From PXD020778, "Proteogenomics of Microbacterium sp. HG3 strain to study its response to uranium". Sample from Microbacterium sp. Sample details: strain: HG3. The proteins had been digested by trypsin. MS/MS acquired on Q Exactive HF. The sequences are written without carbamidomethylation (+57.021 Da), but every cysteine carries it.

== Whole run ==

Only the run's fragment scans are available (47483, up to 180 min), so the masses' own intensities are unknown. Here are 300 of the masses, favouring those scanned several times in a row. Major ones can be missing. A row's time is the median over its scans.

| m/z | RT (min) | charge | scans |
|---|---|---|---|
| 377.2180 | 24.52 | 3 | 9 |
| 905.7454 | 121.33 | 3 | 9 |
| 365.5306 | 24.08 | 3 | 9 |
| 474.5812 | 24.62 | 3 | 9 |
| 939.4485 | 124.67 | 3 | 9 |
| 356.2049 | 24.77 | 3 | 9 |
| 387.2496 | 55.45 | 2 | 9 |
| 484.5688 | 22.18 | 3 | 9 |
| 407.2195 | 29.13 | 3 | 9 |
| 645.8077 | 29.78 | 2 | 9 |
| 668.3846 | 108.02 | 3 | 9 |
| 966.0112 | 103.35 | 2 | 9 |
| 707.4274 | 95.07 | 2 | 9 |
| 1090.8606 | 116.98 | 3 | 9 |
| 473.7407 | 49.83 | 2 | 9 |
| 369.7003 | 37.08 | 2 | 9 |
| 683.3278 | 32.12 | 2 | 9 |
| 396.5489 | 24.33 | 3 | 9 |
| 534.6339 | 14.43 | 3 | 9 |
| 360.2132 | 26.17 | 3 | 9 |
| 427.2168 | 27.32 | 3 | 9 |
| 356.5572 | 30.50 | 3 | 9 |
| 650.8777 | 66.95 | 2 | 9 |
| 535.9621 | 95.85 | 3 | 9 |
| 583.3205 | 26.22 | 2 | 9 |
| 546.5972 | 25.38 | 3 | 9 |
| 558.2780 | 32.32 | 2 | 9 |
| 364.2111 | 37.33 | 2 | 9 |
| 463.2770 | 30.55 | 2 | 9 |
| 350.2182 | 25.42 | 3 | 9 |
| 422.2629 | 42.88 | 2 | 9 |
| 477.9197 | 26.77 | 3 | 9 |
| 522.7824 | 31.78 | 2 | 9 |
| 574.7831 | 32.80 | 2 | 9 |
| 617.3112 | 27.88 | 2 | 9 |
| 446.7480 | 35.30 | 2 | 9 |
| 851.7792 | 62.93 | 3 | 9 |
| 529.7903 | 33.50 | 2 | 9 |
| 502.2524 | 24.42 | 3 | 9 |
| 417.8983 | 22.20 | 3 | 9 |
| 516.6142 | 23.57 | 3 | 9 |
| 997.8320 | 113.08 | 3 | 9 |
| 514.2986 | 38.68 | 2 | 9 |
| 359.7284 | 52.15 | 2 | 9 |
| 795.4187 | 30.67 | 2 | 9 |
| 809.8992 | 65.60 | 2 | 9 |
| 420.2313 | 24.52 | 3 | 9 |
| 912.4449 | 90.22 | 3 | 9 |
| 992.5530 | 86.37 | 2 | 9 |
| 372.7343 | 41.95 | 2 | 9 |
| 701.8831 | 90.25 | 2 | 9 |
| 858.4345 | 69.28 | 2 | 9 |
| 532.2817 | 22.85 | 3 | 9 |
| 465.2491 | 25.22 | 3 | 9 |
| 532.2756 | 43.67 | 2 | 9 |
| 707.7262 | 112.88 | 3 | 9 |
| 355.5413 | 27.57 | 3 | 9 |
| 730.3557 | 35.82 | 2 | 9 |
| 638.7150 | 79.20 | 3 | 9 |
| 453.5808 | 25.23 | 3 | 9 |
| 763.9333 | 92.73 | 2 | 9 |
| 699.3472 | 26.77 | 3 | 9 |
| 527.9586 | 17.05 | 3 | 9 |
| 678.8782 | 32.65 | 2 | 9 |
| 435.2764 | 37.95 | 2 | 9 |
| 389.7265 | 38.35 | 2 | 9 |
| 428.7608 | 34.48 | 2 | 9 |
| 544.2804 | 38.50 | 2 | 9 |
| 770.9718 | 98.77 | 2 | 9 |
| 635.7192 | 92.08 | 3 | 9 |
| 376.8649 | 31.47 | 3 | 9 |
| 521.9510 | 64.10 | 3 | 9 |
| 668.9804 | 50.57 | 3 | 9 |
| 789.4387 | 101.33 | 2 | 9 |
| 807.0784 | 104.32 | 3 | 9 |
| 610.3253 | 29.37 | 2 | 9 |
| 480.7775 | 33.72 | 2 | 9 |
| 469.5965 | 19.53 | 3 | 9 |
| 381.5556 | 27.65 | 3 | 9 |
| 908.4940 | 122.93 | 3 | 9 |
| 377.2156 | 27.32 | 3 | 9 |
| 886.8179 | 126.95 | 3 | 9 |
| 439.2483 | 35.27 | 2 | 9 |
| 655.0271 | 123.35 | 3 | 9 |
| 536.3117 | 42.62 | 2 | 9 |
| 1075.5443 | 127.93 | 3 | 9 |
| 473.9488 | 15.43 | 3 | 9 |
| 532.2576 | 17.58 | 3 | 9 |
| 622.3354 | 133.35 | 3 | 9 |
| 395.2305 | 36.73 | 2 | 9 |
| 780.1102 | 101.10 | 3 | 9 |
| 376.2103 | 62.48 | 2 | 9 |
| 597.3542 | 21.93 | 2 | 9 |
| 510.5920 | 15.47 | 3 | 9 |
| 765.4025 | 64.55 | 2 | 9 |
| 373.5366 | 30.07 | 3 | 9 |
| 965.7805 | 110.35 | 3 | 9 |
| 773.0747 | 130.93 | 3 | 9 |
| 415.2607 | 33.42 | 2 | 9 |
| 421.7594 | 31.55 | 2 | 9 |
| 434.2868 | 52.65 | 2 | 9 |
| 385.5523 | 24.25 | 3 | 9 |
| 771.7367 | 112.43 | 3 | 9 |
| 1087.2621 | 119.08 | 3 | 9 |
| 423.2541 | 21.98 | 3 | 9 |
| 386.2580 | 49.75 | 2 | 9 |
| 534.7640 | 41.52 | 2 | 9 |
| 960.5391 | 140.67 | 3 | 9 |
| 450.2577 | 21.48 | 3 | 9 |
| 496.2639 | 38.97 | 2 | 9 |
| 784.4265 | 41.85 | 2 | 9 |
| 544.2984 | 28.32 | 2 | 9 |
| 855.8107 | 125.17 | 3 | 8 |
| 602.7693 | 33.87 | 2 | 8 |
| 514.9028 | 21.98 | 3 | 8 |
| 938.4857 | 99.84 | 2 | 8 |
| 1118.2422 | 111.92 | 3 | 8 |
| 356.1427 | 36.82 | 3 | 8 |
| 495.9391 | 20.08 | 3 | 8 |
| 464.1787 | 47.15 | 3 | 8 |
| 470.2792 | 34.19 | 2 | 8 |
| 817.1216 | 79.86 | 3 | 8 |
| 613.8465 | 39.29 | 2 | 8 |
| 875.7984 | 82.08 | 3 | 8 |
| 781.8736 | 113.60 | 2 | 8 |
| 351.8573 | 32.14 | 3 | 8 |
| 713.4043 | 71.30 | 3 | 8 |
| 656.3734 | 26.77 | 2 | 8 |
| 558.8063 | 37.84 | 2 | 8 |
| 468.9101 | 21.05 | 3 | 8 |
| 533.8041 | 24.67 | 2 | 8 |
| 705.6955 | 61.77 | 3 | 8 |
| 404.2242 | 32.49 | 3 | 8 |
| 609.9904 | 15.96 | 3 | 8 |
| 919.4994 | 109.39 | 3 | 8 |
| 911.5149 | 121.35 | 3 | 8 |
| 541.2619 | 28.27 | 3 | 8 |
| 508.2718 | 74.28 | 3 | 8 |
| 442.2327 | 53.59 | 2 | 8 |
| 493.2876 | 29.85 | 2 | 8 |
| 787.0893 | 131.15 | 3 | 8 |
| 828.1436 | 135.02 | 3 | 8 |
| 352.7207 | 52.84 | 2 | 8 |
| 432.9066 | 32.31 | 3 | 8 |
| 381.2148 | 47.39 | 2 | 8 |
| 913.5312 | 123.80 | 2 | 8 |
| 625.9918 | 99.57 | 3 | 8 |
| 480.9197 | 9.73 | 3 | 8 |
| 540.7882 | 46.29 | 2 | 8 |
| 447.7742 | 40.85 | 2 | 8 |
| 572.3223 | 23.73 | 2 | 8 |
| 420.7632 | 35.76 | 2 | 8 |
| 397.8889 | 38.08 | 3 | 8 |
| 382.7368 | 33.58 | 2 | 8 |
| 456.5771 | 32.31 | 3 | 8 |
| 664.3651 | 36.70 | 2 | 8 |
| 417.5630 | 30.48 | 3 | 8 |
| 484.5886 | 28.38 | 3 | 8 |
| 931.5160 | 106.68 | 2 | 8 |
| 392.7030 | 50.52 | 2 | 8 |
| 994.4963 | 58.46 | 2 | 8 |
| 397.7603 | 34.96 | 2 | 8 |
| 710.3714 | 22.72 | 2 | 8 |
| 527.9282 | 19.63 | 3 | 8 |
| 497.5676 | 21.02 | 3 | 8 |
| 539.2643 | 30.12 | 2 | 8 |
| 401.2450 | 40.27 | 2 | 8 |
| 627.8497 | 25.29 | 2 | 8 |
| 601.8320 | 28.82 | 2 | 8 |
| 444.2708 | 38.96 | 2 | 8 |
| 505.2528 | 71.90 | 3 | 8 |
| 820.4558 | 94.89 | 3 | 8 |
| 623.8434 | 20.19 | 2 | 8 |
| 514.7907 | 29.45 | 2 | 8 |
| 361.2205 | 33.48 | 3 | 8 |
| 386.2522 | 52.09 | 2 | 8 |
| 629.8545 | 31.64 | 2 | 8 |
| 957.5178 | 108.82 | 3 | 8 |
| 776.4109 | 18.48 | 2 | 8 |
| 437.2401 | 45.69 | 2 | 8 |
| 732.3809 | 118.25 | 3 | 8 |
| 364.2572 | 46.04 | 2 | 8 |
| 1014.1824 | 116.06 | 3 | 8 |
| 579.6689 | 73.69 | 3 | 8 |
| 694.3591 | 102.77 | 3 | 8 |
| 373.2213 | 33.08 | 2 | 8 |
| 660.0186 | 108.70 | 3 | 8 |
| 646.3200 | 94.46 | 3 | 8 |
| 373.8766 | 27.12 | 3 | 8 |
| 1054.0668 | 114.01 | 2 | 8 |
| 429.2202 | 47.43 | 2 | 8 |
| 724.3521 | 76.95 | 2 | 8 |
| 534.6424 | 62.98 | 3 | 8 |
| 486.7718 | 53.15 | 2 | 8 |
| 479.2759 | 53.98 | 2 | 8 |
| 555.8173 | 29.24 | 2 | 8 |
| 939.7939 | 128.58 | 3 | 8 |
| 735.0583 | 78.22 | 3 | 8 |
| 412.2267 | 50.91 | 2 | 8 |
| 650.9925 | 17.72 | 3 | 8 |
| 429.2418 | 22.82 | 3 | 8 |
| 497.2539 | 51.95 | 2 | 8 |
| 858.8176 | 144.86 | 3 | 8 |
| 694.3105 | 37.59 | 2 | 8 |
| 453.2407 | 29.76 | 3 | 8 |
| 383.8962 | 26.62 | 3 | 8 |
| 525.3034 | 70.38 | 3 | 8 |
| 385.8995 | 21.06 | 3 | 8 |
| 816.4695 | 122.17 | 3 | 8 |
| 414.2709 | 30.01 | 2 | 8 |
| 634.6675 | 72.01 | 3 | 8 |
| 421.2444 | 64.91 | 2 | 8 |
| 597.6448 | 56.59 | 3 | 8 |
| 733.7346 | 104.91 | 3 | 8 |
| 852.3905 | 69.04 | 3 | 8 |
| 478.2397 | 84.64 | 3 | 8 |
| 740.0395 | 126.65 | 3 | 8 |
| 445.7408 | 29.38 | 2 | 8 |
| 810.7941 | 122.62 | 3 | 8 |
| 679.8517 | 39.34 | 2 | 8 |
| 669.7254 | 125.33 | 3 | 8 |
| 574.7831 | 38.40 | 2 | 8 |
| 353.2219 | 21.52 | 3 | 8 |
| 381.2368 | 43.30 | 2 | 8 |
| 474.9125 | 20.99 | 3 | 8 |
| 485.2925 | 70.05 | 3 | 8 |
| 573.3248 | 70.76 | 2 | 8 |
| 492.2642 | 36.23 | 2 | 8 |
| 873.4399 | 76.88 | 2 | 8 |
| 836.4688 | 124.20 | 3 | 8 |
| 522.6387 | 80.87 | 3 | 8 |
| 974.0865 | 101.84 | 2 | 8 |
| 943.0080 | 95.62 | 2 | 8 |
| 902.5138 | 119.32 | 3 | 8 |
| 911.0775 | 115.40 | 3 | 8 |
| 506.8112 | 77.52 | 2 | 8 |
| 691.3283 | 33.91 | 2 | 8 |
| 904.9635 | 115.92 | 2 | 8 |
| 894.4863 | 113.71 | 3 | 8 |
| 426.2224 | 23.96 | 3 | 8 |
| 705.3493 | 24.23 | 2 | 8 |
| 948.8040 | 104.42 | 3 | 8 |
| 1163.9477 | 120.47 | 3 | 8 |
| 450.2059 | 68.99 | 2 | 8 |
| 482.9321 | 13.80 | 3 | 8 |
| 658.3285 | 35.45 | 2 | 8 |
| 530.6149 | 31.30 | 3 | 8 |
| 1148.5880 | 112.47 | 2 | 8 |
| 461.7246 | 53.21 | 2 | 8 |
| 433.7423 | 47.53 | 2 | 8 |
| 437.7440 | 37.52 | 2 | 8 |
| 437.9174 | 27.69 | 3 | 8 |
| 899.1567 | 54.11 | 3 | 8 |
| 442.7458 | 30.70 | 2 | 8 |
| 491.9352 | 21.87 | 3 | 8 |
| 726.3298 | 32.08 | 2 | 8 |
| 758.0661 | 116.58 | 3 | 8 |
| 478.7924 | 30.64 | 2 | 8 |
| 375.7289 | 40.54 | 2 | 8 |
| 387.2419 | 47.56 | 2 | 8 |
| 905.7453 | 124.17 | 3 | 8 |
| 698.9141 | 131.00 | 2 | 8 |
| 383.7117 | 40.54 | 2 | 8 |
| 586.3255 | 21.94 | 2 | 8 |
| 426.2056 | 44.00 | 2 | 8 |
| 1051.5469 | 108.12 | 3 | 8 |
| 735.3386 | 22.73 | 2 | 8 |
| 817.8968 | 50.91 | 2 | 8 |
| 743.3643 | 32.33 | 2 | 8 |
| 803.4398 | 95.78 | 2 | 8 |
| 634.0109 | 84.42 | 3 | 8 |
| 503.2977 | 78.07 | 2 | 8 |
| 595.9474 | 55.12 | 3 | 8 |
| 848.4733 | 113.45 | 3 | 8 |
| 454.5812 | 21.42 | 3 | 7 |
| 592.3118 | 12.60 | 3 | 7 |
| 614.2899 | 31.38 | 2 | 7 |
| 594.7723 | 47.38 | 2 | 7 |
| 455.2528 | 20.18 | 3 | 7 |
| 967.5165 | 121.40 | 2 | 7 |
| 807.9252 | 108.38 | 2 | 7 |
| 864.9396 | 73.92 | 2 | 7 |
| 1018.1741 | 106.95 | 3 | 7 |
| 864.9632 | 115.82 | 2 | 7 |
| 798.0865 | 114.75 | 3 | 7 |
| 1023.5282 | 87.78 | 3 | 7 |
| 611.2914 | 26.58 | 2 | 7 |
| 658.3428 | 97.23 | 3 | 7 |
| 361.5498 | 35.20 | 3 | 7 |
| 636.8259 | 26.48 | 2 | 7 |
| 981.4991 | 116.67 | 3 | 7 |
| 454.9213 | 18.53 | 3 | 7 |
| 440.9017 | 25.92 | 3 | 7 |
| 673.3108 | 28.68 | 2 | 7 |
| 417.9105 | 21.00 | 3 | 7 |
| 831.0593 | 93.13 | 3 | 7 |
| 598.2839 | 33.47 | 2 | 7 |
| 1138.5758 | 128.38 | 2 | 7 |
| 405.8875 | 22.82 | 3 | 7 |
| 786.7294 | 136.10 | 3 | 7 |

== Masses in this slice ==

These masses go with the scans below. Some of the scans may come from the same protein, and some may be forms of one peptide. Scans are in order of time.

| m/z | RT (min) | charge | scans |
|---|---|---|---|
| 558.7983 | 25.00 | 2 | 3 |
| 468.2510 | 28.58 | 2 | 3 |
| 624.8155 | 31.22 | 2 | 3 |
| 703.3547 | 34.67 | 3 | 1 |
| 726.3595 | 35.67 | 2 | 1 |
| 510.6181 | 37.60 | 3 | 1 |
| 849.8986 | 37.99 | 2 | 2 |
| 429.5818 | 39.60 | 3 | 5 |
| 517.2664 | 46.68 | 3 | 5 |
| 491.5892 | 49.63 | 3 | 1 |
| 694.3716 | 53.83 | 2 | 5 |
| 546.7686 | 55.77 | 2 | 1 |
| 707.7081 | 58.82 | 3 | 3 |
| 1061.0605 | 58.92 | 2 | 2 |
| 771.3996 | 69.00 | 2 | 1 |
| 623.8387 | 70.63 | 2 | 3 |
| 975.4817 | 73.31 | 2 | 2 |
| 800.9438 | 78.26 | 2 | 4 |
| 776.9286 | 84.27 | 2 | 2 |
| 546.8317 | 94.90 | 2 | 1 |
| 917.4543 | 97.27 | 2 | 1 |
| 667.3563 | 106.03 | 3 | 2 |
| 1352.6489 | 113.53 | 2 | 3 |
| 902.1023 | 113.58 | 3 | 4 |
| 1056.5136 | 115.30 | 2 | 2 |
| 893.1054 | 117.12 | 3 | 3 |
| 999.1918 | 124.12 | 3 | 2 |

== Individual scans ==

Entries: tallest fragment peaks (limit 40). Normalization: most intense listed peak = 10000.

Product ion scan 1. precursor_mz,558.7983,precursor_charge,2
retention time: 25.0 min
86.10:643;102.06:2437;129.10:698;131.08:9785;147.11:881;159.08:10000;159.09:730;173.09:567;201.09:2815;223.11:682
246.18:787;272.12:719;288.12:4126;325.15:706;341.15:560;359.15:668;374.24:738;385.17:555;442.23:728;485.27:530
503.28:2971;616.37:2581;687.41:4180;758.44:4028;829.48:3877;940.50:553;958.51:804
What each peak is:
147.11,y1+ +K
246.18,y2+ +V
374.24,y3+ +Q
503.28,y4+ +E
616.37,y5+ +I
687.41,y6+ +A
758.44,y7+ +A
829.48,y8+ +A
958.51,y9+ +E
159.08,b2+ +SA
288.12,b3+ +E
359.15,b4+ +A
129.10,y1-H2O+
485.27,y4-H2O+
940.50,y9-H2O+
341.15,b4-H2O+
131.08,a2+
173.09,int. AE-CO
201.09,int. AE
272.12,int. AEA
442.23,int. AIEQ
86.10,imm. L/I
102.06,imm. E
ID: SAEAAAIEQVK
Estimated confidence: almost certain
Alternatives: none

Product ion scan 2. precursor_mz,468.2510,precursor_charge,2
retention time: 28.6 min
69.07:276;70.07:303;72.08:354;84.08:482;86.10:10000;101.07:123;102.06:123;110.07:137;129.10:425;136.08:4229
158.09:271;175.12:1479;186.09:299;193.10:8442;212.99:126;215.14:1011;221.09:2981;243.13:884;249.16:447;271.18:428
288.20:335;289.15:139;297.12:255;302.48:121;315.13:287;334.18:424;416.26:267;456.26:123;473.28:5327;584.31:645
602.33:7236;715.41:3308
What each peak is:
175.12,y1+ +R
288.20,y2+ +L
416.26,y3+ +Q
473.28,y4+ +G
602.33,y5+ +E
715.41,y6+ +I
221.09,b2+ +GY
334.18,b3+ +I
158.09,y1-NH3+
271.18,y2-NH3+
456.26,y4-NH3+
584.31,y5-H2O+
193.10,a2+
186.09,int. GQ
215.14,int. IE-CO
243.13,int. IE
297.12,int. EGQ-H2O
315.13,int. EGQ
86.10,imm. L/I
101.07,imm. Q
102.06,imm. E
136.08,imm. Y
ID: GYIEGQLR
Estimated confidence: almost certain
Alternatives: none

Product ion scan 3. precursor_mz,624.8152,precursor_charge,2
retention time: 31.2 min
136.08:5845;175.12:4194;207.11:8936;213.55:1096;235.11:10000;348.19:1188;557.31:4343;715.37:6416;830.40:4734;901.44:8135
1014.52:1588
What each peak is:
175.12,y1+ +R
557.31,y5+
715.37,y7+ +GT
830.40,y8+ +D
901.44,y9+ +A
1014.52,y10+ +I
235.11,b2+ +AY
348.19,b3+ +I
207.11,a2+
136.08,imm. Y
ID: AYIADGTPVADR
Estimated confidence: almost certain
Alternatives: none

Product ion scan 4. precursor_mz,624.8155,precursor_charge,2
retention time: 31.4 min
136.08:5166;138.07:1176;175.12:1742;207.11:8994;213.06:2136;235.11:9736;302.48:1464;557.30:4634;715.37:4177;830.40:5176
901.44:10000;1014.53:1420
The same precursor as scan 3 and at about the same time. The peaks in common include scan 3's b2+, y1+, y5+, y7+, y8+, y9+ and y10+.
What each peak is:
175.12,y1+ +R
557.30,y5+
715.37,y7+ +GT
830.40,y8+ +D
901.44,y9+ +A
1014.53,y10+ +I
235.11,b2+ +AY
207.11,a2+
136.08,imm. Y
ID: AYIADGTPVADR
Estimated confidence: almost certain
Alternatives: none

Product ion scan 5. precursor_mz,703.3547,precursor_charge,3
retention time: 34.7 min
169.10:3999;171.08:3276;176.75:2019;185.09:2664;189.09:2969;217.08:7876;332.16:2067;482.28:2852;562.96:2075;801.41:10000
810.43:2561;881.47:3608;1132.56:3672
What each peak is:
482.28,y4+
810.43,y8+
881.47,y9+ +A
217.08,b2+ +TD
189.09,a2+
185.09,int. SP
ID: TDVDSPRPM[Oxidation]LVAGGVDVHAR
Estimated confidence: about even
Alternatives: none

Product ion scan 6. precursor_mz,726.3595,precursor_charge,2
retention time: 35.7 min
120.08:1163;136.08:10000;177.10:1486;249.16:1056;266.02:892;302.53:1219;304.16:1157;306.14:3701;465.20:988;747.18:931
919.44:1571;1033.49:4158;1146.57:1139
What each peak is:
304.16,y2+ +ER
919.44,y8+
1033.49,y9+ +N
1146.57,y10+ +L
306.14,b3+ +AAY
136.08,imm. Y
ID: AAYLNSTQAIDER
Estimated confidence: highly likely
Alternatives: none

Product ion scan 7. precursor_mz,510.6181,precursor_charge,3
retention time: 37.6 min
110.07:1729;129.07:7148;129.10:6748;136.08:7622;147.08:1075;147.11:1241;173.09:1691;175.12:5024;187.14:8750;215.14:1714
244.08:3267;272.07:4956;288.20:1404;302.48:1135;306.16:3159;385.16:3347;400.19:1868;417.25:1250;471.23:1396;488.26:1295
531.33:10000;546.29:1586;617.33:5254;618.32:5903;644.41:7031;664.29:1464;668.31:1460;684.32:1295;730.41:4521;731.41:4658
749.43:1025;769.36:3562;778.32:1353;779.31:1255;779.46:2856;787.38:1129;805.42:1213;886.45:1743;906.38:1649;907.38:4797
What each peak is:
175.12,y1+ +R
531.33,y5+
644.41,y6+ +I
400.19,b4+
471.23,b5+ +A
787.38,b8+ +QST
886.45,b9+ +V
668.31,b7-H2O+
769.36,b8-H2O+
ID: RGADAQSTVIGVVTR
Estimated confidence: highly likely
Alternatives: none

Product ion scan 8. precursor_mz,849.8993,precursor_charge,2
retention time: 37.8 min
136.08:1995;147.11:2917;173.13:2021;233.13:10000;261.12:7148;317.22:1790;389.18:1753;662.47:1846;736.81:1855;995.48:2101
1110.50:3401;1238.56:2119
What each peak is:
147.11,y1+ +K
317.22,y3+ +AV
995.48,y9+
1110.50,y10+ +D
1238.56,y11+ +Q
173.13,a2+
233.13,int. PY-CO
261.12,int. PY
389.18,int. PYQ
136.08,imm. Y
ID: VTPYQDTTDM[Oxidation]VDAVK
Estimated confidence: highly likely
Alternatives: none

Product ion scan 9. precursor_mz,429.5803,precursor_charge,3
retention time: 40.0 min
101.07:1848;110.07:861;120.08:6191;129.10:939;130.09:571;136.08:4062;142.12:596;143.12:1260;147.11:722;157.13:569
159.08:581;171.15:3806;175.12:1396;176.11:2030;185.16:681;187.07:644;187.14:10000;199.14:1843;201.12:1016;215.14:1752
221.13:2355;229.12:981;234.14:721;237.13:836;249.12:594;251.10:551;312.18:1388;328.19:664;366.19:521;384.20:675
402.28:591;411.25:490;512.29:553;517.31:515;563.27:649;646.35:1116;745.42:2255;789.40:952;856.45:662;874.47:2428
What each peak is:
147.11,y1+ +K
402.28,y3+ +RV
517.31,y4+ +D
646.35,y5+ +E
745.42,y6+ +V
874.47,y7+ +E
215.14,b2+ +TI
129.10,y1-H2O+
130.09,y1-NH3+
856.45,y7-H2O+
187.14,a2+
328.19,int. VVE
ID: TIVVEVEDRVK
Estimated confidence: almost certain
Alternatives: none

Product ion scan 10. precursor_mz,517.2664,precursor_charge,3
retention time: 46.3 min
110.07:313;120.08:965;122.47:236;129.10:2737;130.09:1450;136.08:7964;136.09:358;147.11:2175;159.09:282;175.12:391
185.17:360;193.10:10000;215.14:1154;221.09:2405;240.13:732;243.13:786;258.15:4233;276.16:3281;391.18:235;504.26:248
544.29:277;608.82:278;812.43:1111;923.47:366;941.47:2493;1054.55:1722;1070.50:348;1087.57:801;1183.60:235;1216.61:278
Relative to scan 2, this peptide measures about 614.29 Da heavier. Recurring here: scan 2's b2+. Shifted by that mass: scan 2's y4+ to 1087.57 (y9+ here), y5+ to 1216.61 (y10+ here).
What each peak is:
147.11,y1+ +K
276.16,y2+ +E
391.18,y3+ +D
504.26,y4+ +L
1087.57,y9+
544.29,y9++
1216.61,y10+ +E
608.82,y10++
221.09,b2+ +GY
129.10,y1-H2O+
130.09,y1-NH3+
258.15,y2-H2O+
193.10,a2+
215.14,int. IE-CO
243.13,int. IE
136.08,imm. Y
ID: GYIEGQLRELDEK
Estimated confidence: almost certain
Alternatives: none

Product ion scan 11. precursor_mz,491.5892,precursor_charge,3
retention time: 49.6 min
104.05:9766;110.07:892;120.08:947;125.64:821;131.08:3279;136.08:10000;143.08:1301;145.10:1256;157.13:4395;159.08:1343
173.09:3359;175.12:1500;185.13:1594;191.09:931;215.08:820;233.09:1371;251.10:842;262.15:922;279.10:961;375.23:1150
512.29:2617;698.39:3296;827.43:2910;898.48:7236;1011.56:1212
What each peak is:
175.12,y1+ +R
262.15,y2+ +S
375.23,y3+ +I
512.29,y4+ +H
698.39,y6+ +SV
827.43,y7+ +E
898.48,y8+ +A
1011.56,y9+ +I
159.08,b2+ +AS
131.08,a2+
145.10,int. TA-CO
157.13,int. AI-CO
173.09,int. TA
185.13,int. AI
215.08,int. MT-H2O
233.09,int. MT
104.05,imm. M
110.07,imm. H
ID: ASMTAIAESVHISR
Estimated confidence: almost certain
Alternatives: none

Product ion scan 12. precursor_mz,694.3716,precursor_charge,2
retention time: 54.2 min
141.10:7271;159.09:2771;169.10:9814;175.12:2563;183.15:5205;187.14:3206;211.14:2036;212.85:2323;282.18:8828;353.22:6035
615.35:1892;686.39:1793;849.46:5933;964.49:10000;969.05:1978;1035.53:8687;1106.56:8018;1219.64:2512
What each peak is:
175.12,y1+ +R
615.35,y5+
686.39,y6+ +A
849.46,y7+ +Y
964.49,y8+ +D
1035.53,y9+ +A
1106.56,y10+ +A
1219.64,y11+ +L
169.10,b2+ +AP
282.18,b3+ +L
353.22,b4+ +A
141.10,a2+
183.15,int. PL-CO
211.14,int. PL
ID: APLAADYAAQLQR
Estimated confidence: almost certain
Alternatives: none

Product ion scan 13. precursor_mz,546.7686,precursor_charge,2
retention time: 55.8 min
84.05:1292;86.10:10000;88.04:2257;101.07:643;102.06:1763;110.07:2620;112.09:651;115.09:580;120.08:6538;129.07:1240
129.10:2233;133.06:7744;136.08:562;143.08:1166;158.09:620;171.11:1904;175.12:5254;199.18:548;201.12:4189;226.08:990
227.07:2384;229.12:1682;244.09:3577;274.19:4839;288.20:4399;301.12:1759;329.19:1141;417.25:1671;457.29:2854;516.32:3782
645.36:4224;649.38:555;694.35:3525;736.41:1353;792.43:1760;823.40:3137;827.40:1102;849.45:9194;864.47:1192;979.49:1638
What each peak is:
175.12,y1+ +R
288.20,y2+ +I
417.25,y3+ +E
516.32,y4+ +V
645.36,y5+ +E
792.43,y6+ +F
849.45,y7+ +G
244.09,b2+ +DQ
301.12,b3+ +G
158.09,y1-NH3+
226.08,b2-H2O+
227.07,b2-NH3+
88.04,a1+
201.12,int. EV-CO
229.12,int. EV
84.05,imm. E-H2O
86.10,imm. L/I
101.07,imm. Q
102.06,imm. E
112.09,imm. R-NH3
120.08,imm. F
ID: DQGFEVEIR
Estimated confidence: almost certain
Alternatives: none

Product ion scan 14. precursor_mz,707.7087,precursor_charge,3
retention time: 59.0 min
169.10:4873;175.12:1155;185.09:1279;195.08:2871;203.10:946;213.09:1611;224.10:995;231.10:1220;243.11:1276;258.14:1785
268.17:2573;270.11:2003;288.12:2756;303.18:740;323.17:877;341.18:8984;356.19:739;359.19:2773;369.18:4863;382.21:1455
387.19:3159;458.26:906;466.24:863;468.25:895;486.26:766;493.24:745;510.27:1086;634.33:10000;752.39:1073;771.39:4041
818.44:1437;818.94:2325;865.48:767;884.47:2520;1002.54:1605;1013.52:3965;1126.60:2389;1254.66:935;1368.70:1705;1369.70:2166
What each peak is:
175.12,y1+ +R
303.18,y2+ +Q
466.24,y3+ +Y
634.33,y5+ +PA
771.39,y6+ +H
884.47,y7+ +L
1013.52,y8+ +E
1126.60,y9+ +I
1254.66,y10+ +Q
1368.70,y11+ +N
818.44,y14++ +PAV
231.10,b2+ +ET
288.12,b3+ +G
387.19,b4+ +V
486.26,b5+ +V
213.09,b2-H2O+
270.11,b3-H2O+
369.18,b4-H2O+
468.25,b5-H2O+
203.10,a2+
359.19,a4+
458.26,a5+
169.10,int. PA
243.11,int. NQ
258.14,int. TGV
268.17,int. VPA
356.19,int. NQI
382.21,int. PAVN
510.27,int. PAVNQ
818.94,y14++ 13C
1369.70,y11+ 13C
ID: ETGVVPAVNQIELHPAYQR
Estimated confidence: almost certain
Alternatives: none

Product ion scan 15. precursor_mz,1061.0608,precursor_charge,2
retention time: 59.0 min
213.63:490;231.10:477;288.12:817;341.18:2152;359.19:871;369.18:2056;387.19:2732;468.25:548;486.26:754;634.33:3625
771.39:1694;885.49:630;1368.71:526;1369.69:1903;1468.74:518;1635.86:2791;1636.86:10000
Same neutral mass as scan 14, in a different charge state and at about the same time. Recurring here: that scan's b2+, b3+, b4+, b5+, y5+, y6+ and y11+.
What each peak is:
634.33,y5+
771.39,y6+ +H
1368.71,y11+
1635.86,y14+ +PAV
231.10,b2+ +ET
288.12,b3+ +G
387.19,b4+ +V
486.26,b5+ +V
369.18,b4-H2O+
468.25,b5-H2O+
359.19,a4+
ID: ETGVVPAVNQIELHPAYQR
Estimated confidence: highly likely
Alternatives: none

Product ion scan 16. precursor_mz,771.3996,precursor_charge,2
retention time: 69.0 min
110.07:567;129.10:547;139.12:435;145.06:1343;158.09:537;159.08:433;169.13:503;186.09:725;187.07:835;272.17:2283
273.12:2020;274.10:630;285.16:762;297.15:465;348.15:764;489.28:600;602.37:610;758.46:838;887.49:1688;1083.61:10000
What each peak is:
489.28,y5+
602.37,y6+ +I
758.46,y8+ +GV
887.49,y9+ +E
1083.61,y11+ +PV
187.07,b2+ +DA
274.10,b3+ +S
158.09,y1-NH3+
159.08,a2+
145.06,int. SG
186.09,int. GQ
273.12,int. SGQ
ID: DASGQPVEGVIGSIGR
Estimated confidence: highly likely
Alternatives: none

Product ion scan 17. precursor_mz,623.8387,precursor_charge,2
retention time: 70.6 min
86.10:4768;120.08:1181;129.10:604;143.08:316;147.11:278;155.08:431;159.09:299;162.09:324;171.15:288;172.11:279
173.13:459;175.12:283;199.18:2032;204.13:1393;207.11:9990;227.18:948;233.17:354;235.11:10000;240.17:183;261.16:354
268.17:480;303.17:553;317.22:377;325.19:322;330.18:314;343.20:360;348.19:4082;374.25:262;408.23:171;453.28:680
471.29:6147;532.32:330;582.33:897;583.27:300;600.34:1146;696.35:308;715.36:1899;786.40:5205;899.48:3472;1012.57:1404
What each peak is:
147.11,y1+ +K
204.13,y2+ +G
317.22,y3+ +L
471.29,y5+ +PG
600.34,y6+ +E
715.36,y7+ +D
786.40,y8+ +A
899.48,y9+ +L
1012.57,y10+ +L
235.11,b2+ +SF
348.19,b3+ +L
129.10,y1-H2O+
582.33,y6-H2O+
330.18,b3-H2O+
207.11,a2+
155.08,int. PG
199.18,int. LL-CO
227.18,int. LL
233.17,int. FL-CO
261.16,int. FL
268.17,int. PGL
325.19,int. PGLG
374.25,int. FLL
86.10,imm. L/I
120.08,imm. F
ID: SFLLADEPGLGK
Estimated confidence: almost certain
Alternatives: none

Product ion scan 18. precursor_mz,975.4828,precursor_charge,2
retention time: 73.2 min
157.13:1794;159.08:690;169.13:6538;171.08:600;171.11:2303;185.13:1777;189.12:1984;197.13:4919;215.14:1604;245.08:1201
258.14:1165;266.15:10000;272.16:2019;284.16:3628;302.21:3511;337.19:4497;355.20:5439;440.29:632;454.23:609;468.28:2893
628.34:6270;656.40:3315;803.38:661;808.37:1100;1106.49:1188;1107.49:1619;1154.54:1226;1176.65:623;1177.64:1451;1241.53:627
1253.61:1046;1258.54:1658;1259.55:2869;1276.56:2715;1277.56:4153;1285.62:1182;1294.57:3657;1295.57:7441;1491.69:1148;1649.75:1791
What each peak is:
189.12,y2+ +GL
302.21,y3+ +I
656.40,y7+
803.38,b7+
1106.49,b10+ +STD
1294.57,b12+ +ST
171.11,y2-H2O+
1276.56,b12-H2O+
215.14,a2+
258.14,int. VSA
266.15,int. PVS-H2O
272.16,int. SAI
284.16,int. PVS
355.20,int. PVSA
468.28,int. PVSAI
1107.49,b10+ 13C
1277.56,b12-H2O+ 13C
ID: ELDEKSTSTDSTPVSAIGL
Estimated confidence: highly likely
Alternatives: none

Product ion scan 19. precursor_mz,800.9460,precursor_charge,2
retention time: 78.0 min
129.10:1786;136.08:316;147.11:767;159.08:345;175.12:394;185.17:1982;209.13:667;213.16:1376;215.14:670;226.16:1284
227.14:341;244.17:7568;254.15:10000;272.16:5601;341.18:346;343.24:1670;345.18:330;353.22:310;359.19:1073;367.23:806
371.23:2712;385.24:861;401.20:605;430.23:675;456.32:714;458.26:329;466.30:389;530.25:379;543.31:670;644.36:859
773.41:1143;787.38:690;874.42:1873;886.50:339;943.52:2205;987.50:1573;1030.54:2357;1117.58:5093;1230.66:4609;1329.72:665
What each peak is:
147.11,y1+ +K
244.17,y2+ +P
359.19,y3+ +D
430.23,y4+ +A
543.31,y5+ +L
644.36,y6+ +T
773.41,y7+ +E
886.50,y8+ +I
943.52,y9+ +G
1030.54,y10+ +S
1117.58,y11+ +S
1230.66,y12+ +L
1329.72,y13+ +V
159.08,b2+ +GT
272.16,b3+ +L
371.23,b4+ +V
129.10,y1-H2O+
226.16,y2-H2O+
227.14,y2-NH3+
341.18,y3-H2O+
254.15,b3-H2O+
353.22,b4-H2O+
466.30,b5-H2O+
343.24,a4+
185.17,int. LV-CO
213.16,int. LV
215.14,int. TL
345.18,int. LSSG
401.20,int. GIET
ID: GTLVLSSGIETLADPK
Estimated confidence: almost certain
Alternatives: none

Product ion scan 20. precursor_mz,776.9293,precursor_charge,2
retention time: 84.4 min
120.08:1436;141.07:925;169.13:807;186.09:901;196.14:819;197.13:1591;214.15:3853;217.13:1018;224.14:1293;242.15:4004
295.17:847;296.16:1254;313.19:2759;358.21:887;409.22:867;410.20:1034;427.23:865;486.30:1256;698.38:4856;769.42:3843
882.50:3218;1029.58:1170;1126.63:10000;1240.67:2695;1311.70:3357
What each peak is:
486.30,y4+
698.38,y6+ +PD
769.42,y7+ +A
882.50,y8+ +L
1029.58,y9+ +F
1126.63,y10+ +P
1240.67,y11+ +N
1311.70,y12+ +A
242.15,b2+ +QL
313.19,b3+ +A
427.23,b4+ +N
224.14,b2-H2O+
295.17,b3-H2O+
296.16,b3-NH3+
409.22,b4-H2O+
410.20,b4-NH3+
214.15,a2+
186.09,int. AN
358.21,int. PFL
120.08,imm. F
ID: QLANPFLAPDLTPR
Estimated confidence: almost certain
Alternatives: none

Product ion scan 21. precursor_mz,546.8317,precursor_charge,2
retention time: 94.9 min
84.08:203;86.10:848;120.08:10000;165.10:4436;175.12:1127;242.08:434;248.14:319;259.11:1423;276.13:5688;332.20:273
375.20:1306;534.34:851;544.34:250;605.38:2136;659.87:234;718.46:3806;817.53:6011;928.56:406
What each peak is:
175.12,y1+ +R
534.34,y4+ +FLV
605.38,y5+ +A
718.46,y6+ +I
817.53,y7+ +V
276.13,b2+ +FQ
375.20,b3+ +V
928.56,y8-NH3+
259.11,b2-NH3+
248.14,a2+
332.20,int. IAF
86.10,imm. L/I
120.08,imm. F
ID: FQVIAFLVR
Estimated confidence: almost certain
Alternatives: none

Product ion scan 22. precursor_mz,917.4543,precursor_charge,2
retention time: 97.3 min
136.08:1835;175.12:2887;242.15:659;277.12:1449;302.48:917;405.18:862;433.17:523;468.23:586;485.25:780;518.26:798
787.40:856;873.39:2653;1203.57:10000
What each peak is:
175.12,y1+ +R
787.40,y7+
1203.57,y11+
277.12,b2+ +FE
518.26,b5+ +IGA
242.15,int. IGA
ID: FEIGAIPGFDATDEVPR
Estimated confidence: highly likely
Alternatives: none

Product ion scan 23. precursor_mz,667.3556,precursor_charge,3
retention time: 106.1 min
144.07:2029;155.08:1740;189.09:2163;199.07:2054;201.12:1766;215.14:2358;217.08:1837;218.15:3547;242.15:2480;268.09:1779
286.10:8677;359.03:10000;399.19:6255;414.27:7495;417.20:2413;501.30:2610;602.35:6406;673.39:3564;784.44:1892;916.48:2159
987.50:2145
What each peak is:
218.15,y2+ +AK
414.27,y4+ +PV
501.30,y5+ +S
602.35,y6+ +T
673.39,y7+ +A
916.48,y9+ +DQ
987.50,y10+ +A
217.08,b2+ +DT
417.20,b4+ +SL
201.12,y2-NH3+
242.15,y5-H2O++
199.07,b2-H2O+
286.10,b3-H2O+
399.19,b4-H2O+
189.09,a2+
ID: DTSLIQLLEADQATSPVAK
Estimated confidence: almost certain
Alternatives: none

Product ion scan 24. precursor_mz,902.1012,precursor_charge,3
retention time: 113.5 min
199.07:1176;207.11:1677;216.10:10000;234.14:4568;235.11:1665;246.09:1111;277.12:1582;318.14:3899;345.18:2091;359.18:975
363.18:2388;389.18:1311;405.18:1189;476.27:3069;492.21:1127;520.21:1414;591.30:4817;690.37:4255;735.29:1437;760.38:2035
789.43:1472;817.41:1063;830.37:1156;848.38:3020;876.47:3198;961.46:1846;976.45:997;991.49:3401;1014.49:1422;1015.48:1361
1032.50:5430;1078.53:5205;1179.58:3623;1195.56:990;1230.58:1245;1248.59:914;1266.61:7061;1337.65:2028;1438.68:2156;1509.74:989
What each peak is:
234.14,y2+ +SK
363.18,y3+ +E
476.27,y4+ +L
591.30,y5+ +D
690.37,y6+ +V
789.43,y7+ +V
876.47,y8+ +S
991.49,y9+ +D
1078.53,y10+ +S
1179.58,y11+ +T
1337.65,y13+ +AS
1509.74,y15+ +AT
216.10,b2+ +SQ
492.21,b4+ +FE
735.29,b6+ +QD
848.38,b7+ +I
961.46,b8+ +L
1032.50,b9+ +A
1195.56,b10+ +Y
1266.61,b11+ +A
1438.68,b13+ +TA
345.18,y3-H2O+
199.07,b2-NH3+
830.37,b7-H2O+
1014.49,b9-H2O+
1015.48,b9-NH3+
1248.59,b11-H2O+
207.11,int. AY-CO
235.11,int. AY
277.12,int. FE
405.18,int. QFE
520.21,int. FEQD
ID: SQFEQDILAYATASTSDSVVDLESK
Estimated confidence: almost certain
Alternatives: none

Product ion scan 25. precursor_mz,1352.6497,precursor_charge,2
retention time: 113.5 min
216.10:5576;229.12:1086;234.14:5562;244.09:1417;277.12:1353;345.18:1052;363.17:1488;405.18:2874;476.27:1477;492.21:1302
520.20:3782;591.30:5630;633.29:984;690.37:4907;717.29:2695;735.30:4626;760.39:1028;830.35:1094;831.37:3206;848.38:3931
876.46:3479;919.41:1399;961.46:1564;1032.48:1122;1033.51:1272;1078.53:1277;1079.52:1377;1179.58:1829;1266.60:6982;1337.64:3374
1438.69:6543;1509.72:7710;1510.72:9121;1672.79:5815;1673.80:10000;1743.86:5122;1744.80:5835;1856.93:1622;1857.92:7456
The same neutral mass as scan 24, in a different charge state and at about the same time. Shared peaks include that scan's y4+, y5+, y6+, y8+, y10+, y11+, y13+ and y15+.
What each peak is:
234.14,y2+ +SK
476.27,y4+ +LE
591.30,y5+ +D
690.37,y6+ +V
876.46,y8+ +SV
1078.53,y10+ +SD
1179.58,y11+ +T
1337.64,y13+ +AS
1509.72,y15+ +AT
1672.79,y16+ +Y
1743.86,y17+ +A
1856.93,y18+ +L
216.10,b2+ +SQ
492.21,b4+ +FE
735.30,b6+ +QD
848.38,b7+ +I
961.46,b8+ +L
1032.48,b9+ +A
1266.60,b11+ +YA
1438.69,b13+ +TA
345.18,y3-H2O+
717.29,b6-H2O+
830.35,b7-H2O+
229.12,int. DI
244.09,int. QD
277.12,int. FE
405.18,int. QFE
520.20,int. FEQD
1510.72,y15+ 13C
1673.80,y16+ 13C
ID: SQFEQDILAYATASTSDSVVDLESK
Estimated confidence: almost certain
Alternatives: none

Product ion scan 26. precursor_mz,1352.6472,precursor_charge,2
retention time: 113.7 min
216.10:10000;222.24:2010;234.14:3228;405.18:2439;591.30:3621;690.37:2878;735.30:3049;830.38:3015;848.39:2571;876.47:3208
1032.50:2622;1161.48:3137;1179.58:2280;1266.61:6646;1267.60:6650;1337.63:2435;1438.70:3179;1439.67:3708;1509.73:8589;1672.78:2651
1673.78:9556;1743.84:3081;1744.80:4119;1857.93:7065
The same neutral mass as scan 24, in a different charge state and at about the same time. Shared peaks include scan 24's b13+, y2+, y5+, y6+, y8+, y11+, y13+ and y15+.
What each peak is:
234.14,y2+ +SK
591.30,y5+ +DLE
690.37,y6+ +V
876.47,y8+ +SV
1179.58,y11+ +TSD
1337.63,y13+ +AS
1509.73,y15+ +AT
1672.78,y16+ +Y
1743.84,y17+ +A
216.10,b2+ +SQ
735.30,b6+
848.39,b7+ +I
1032.50,b9+ +LA
1266.61,b11+ +YA
1438.70,b13+ +TA
830.38,b7-H2O+
405.18,int. QFE
1267.60,b11+ 13C
ID: SQFEQDILAYATASTSDSVVDLESK
Estimated confidence: almost certain
Alternatives: none

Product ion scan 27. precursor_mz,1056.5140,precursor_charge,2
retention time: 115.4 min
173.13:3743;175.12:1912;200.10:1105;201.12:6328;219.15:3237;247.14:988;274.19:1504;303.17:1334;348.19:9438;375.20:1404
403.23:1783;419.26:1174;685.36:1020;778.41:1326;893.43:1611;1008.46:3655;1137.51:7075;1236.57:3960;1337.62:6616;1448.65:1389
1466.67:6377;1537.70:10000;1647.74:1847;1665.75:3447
What each peak is:
175.12,y1+ +R
274.19,y2+ +V
403.23,y3+ +E
778.41,y6+ +FLD
893.43,y7+ +D
1008.46,y8+ +D
1137.51,y9+ +E
1236.57,y10+ +V
1337.62,y11+ +T
1466.67,y12+ +E
1537.70,y13+ +A
1665.75,y14+ +Q
201.12,b2+ +SI
348.19,b3+ +F
1448.65,y12-H2O+
1647.74,y14-H2O+
173.13,a2+
200.10,int. QA
219.15,int. FV-CO
247.14,int. FV
375.20,int. FVQ
ID: SIFVQAETVEDDFLDEVR
Estimated confidence: almost certain
Alternatives: none

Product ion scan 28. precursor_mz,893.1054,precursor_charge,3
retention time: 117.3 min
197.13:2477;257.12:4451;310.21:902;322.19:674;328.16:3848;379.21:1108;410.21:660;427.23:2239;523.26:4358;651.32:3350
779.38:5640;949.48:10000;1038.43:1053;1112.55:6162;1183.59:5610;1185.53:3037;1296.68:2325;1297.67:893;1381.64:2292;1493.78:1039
What each peak is:
322.19,y2+ +FR
379.21,y3+ +G
523.26,y5+ +GS
651.32,y6+ +Q
779.38,y7+ +Q
949.48,y9+ +GI
1112.55,y10+ +Y
1183.59,y11+ +A
1296.68,y12+ +L
257.12,b3+ +AGQ
328.16,b4+ +A
427.23,b5+ +V
1038.43,b10+
1185.53,b11+ +F
1381.64,b13+ +PV
410.21,b5-NH3+
197.13,int. PV
310.21,int. PVL
ID: AGQAVGYFEDFPVLAYGIQQGSGFR
Estimated confidence: almost certain
Alternatives: none

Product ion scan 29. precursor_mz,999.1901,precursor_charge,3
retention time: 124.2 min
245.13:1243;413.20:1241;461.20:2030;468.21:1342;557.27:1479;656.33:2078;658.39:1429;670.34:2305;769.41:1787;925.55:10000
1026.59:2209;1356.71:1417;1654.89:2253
What each peak is:
658.39,y5+
925.55,y8+ +PGI
1026.59,y9+ +T
1356.71,y12+ +DSQ
670.34,b7+
769.41,b8+ +V
468.21,b5-H2O+
245.13,int. PF
413.20,int. PTVD
461.20,int. PFSE
ID: AELDGALVIPFSEPTVDSQTPGIEQLLR
Estimated confidence: highly likely
Alternatives: none

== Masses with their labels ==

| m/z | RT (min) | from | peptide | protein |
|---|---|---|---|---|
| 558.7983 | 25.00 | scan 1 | SAEAAAIEQVK | - |
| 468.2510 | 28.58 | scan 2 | GYIEGQLR | DivIVA domain-containing protein (A0ACD4B9V8) |
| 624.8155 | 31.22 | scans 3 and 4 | AYIADGTPVADR | - |
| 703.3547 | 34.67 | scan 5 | TDVDSPRPM[Oxidation]LVAGGVDVHAR (uncertain) | - |
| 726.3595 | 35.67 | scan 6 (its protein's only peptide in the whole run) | AAYLNSTQAIDER | recQ (rests on one peptide) |
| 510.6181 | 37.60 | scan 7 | RGADAQSTVIGVVTR | - |
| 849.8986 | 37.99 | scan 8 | VTPYQDTTDM[Oxidation]VDAVK | Amino acid ABC transporter substrate-binding protein/permease (A0AAJ6ARJ2) |
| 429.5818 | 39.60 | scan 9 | TIVVEVEDRVK | rpsQ |
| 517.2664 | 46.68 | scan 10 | GYIEGQLRELDEK | DivIVA domain-containing protein (A0ACD4B9V8) |
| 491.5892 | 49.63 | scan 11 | ASMTAIAESVHISR | - |
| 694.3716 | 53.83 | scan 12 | APLAADYAAQLQR | DEAD/DEAH box helicase (A0ACD4B272) |
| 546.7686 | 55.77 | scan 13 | DQGFEVEIR | Amino acid ABC transporter substrate-binding protein/permease (A0AAJ6ARJ2) |
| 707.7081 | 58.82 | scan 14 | ETGVVPAVNQIELHPAYQR | - |
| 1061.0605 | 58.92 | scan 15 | ETGVVPAVNQIELHPAYQR | - |
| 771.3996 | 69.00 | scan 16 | DASGQPVEGVIGSIGR | - |
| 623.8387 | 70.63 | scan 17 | SFLLADEPGLGK | DEAD/DEAH box helicase (A0ACD4B272) |
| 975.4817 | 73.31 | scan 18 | ELDEKSTSTDSTPVSAIGL | DivIVA domain-containing protein (A0ACD4B9V8) |
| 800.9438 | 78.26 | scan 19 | GTLVLSSGIETLADPK | - |
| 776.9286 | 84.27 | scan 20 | QLANPFLAPDLTPR | DEAD/DEAH box helicase (A0ACD4B272) |
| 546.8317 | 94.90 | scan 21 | FQVIAFLVR | DEAD/DEAH box helicase (A0ACD4B272) |
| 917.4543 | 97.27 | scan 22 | FEIGAIPGFDATDEVPR | - |
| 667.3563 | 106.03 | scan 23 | DTSLIQLLEADQATSPVAK | DEAD/DEAH box helicase (A0ACD4B272) |
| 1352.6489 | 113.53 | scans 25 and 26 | SQFEQDILAYATASTSDSVVDLESK | - |
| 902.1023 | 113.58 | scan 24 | SQFEQDILAYATASTSDSVVDLESK | - |
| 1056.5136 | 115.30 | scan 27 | SIFVQAETVEDDFLDEVR | - |
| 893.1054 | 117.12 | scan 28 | AGQAVGYFEDFPVLAYGIQQGSGFR | Amino acid ABC transporter substrate-binding protein/permease (A0AAJ6ARJ2) |
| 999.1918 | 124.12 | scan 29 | AELDGALVIPFSEPTVDSQTPGIEQLLR | - |

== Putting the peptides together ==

- Scans 2, 10 and 18: 3 peptides of DivIVA domain-containing protein (NMQ05_07210, A0ACD4B9V8, Microbacterium maritypicum). These scans cover residues 172-198 of its 198 residues.
- Scans 8, 13 and 28: 3 peptides of Amino acid ABC transporter substrate-binding protein/permease (PWF71_02280, A0AAJ6ARJ2, Microbacterium maritypicum). These scans cover residues 83-91 and 179-218 of its 492 residues.
- Scans 12, 17, 20, 21 and 23: 5 peptides of DEAD/DEAH box helicase (NMQ05_10520, A0ACD4B272, Microbacterium maritypicum). These scans cover residues 51-59, 97-115, 165-178, 246-257 and 539-551 of its 714 residues.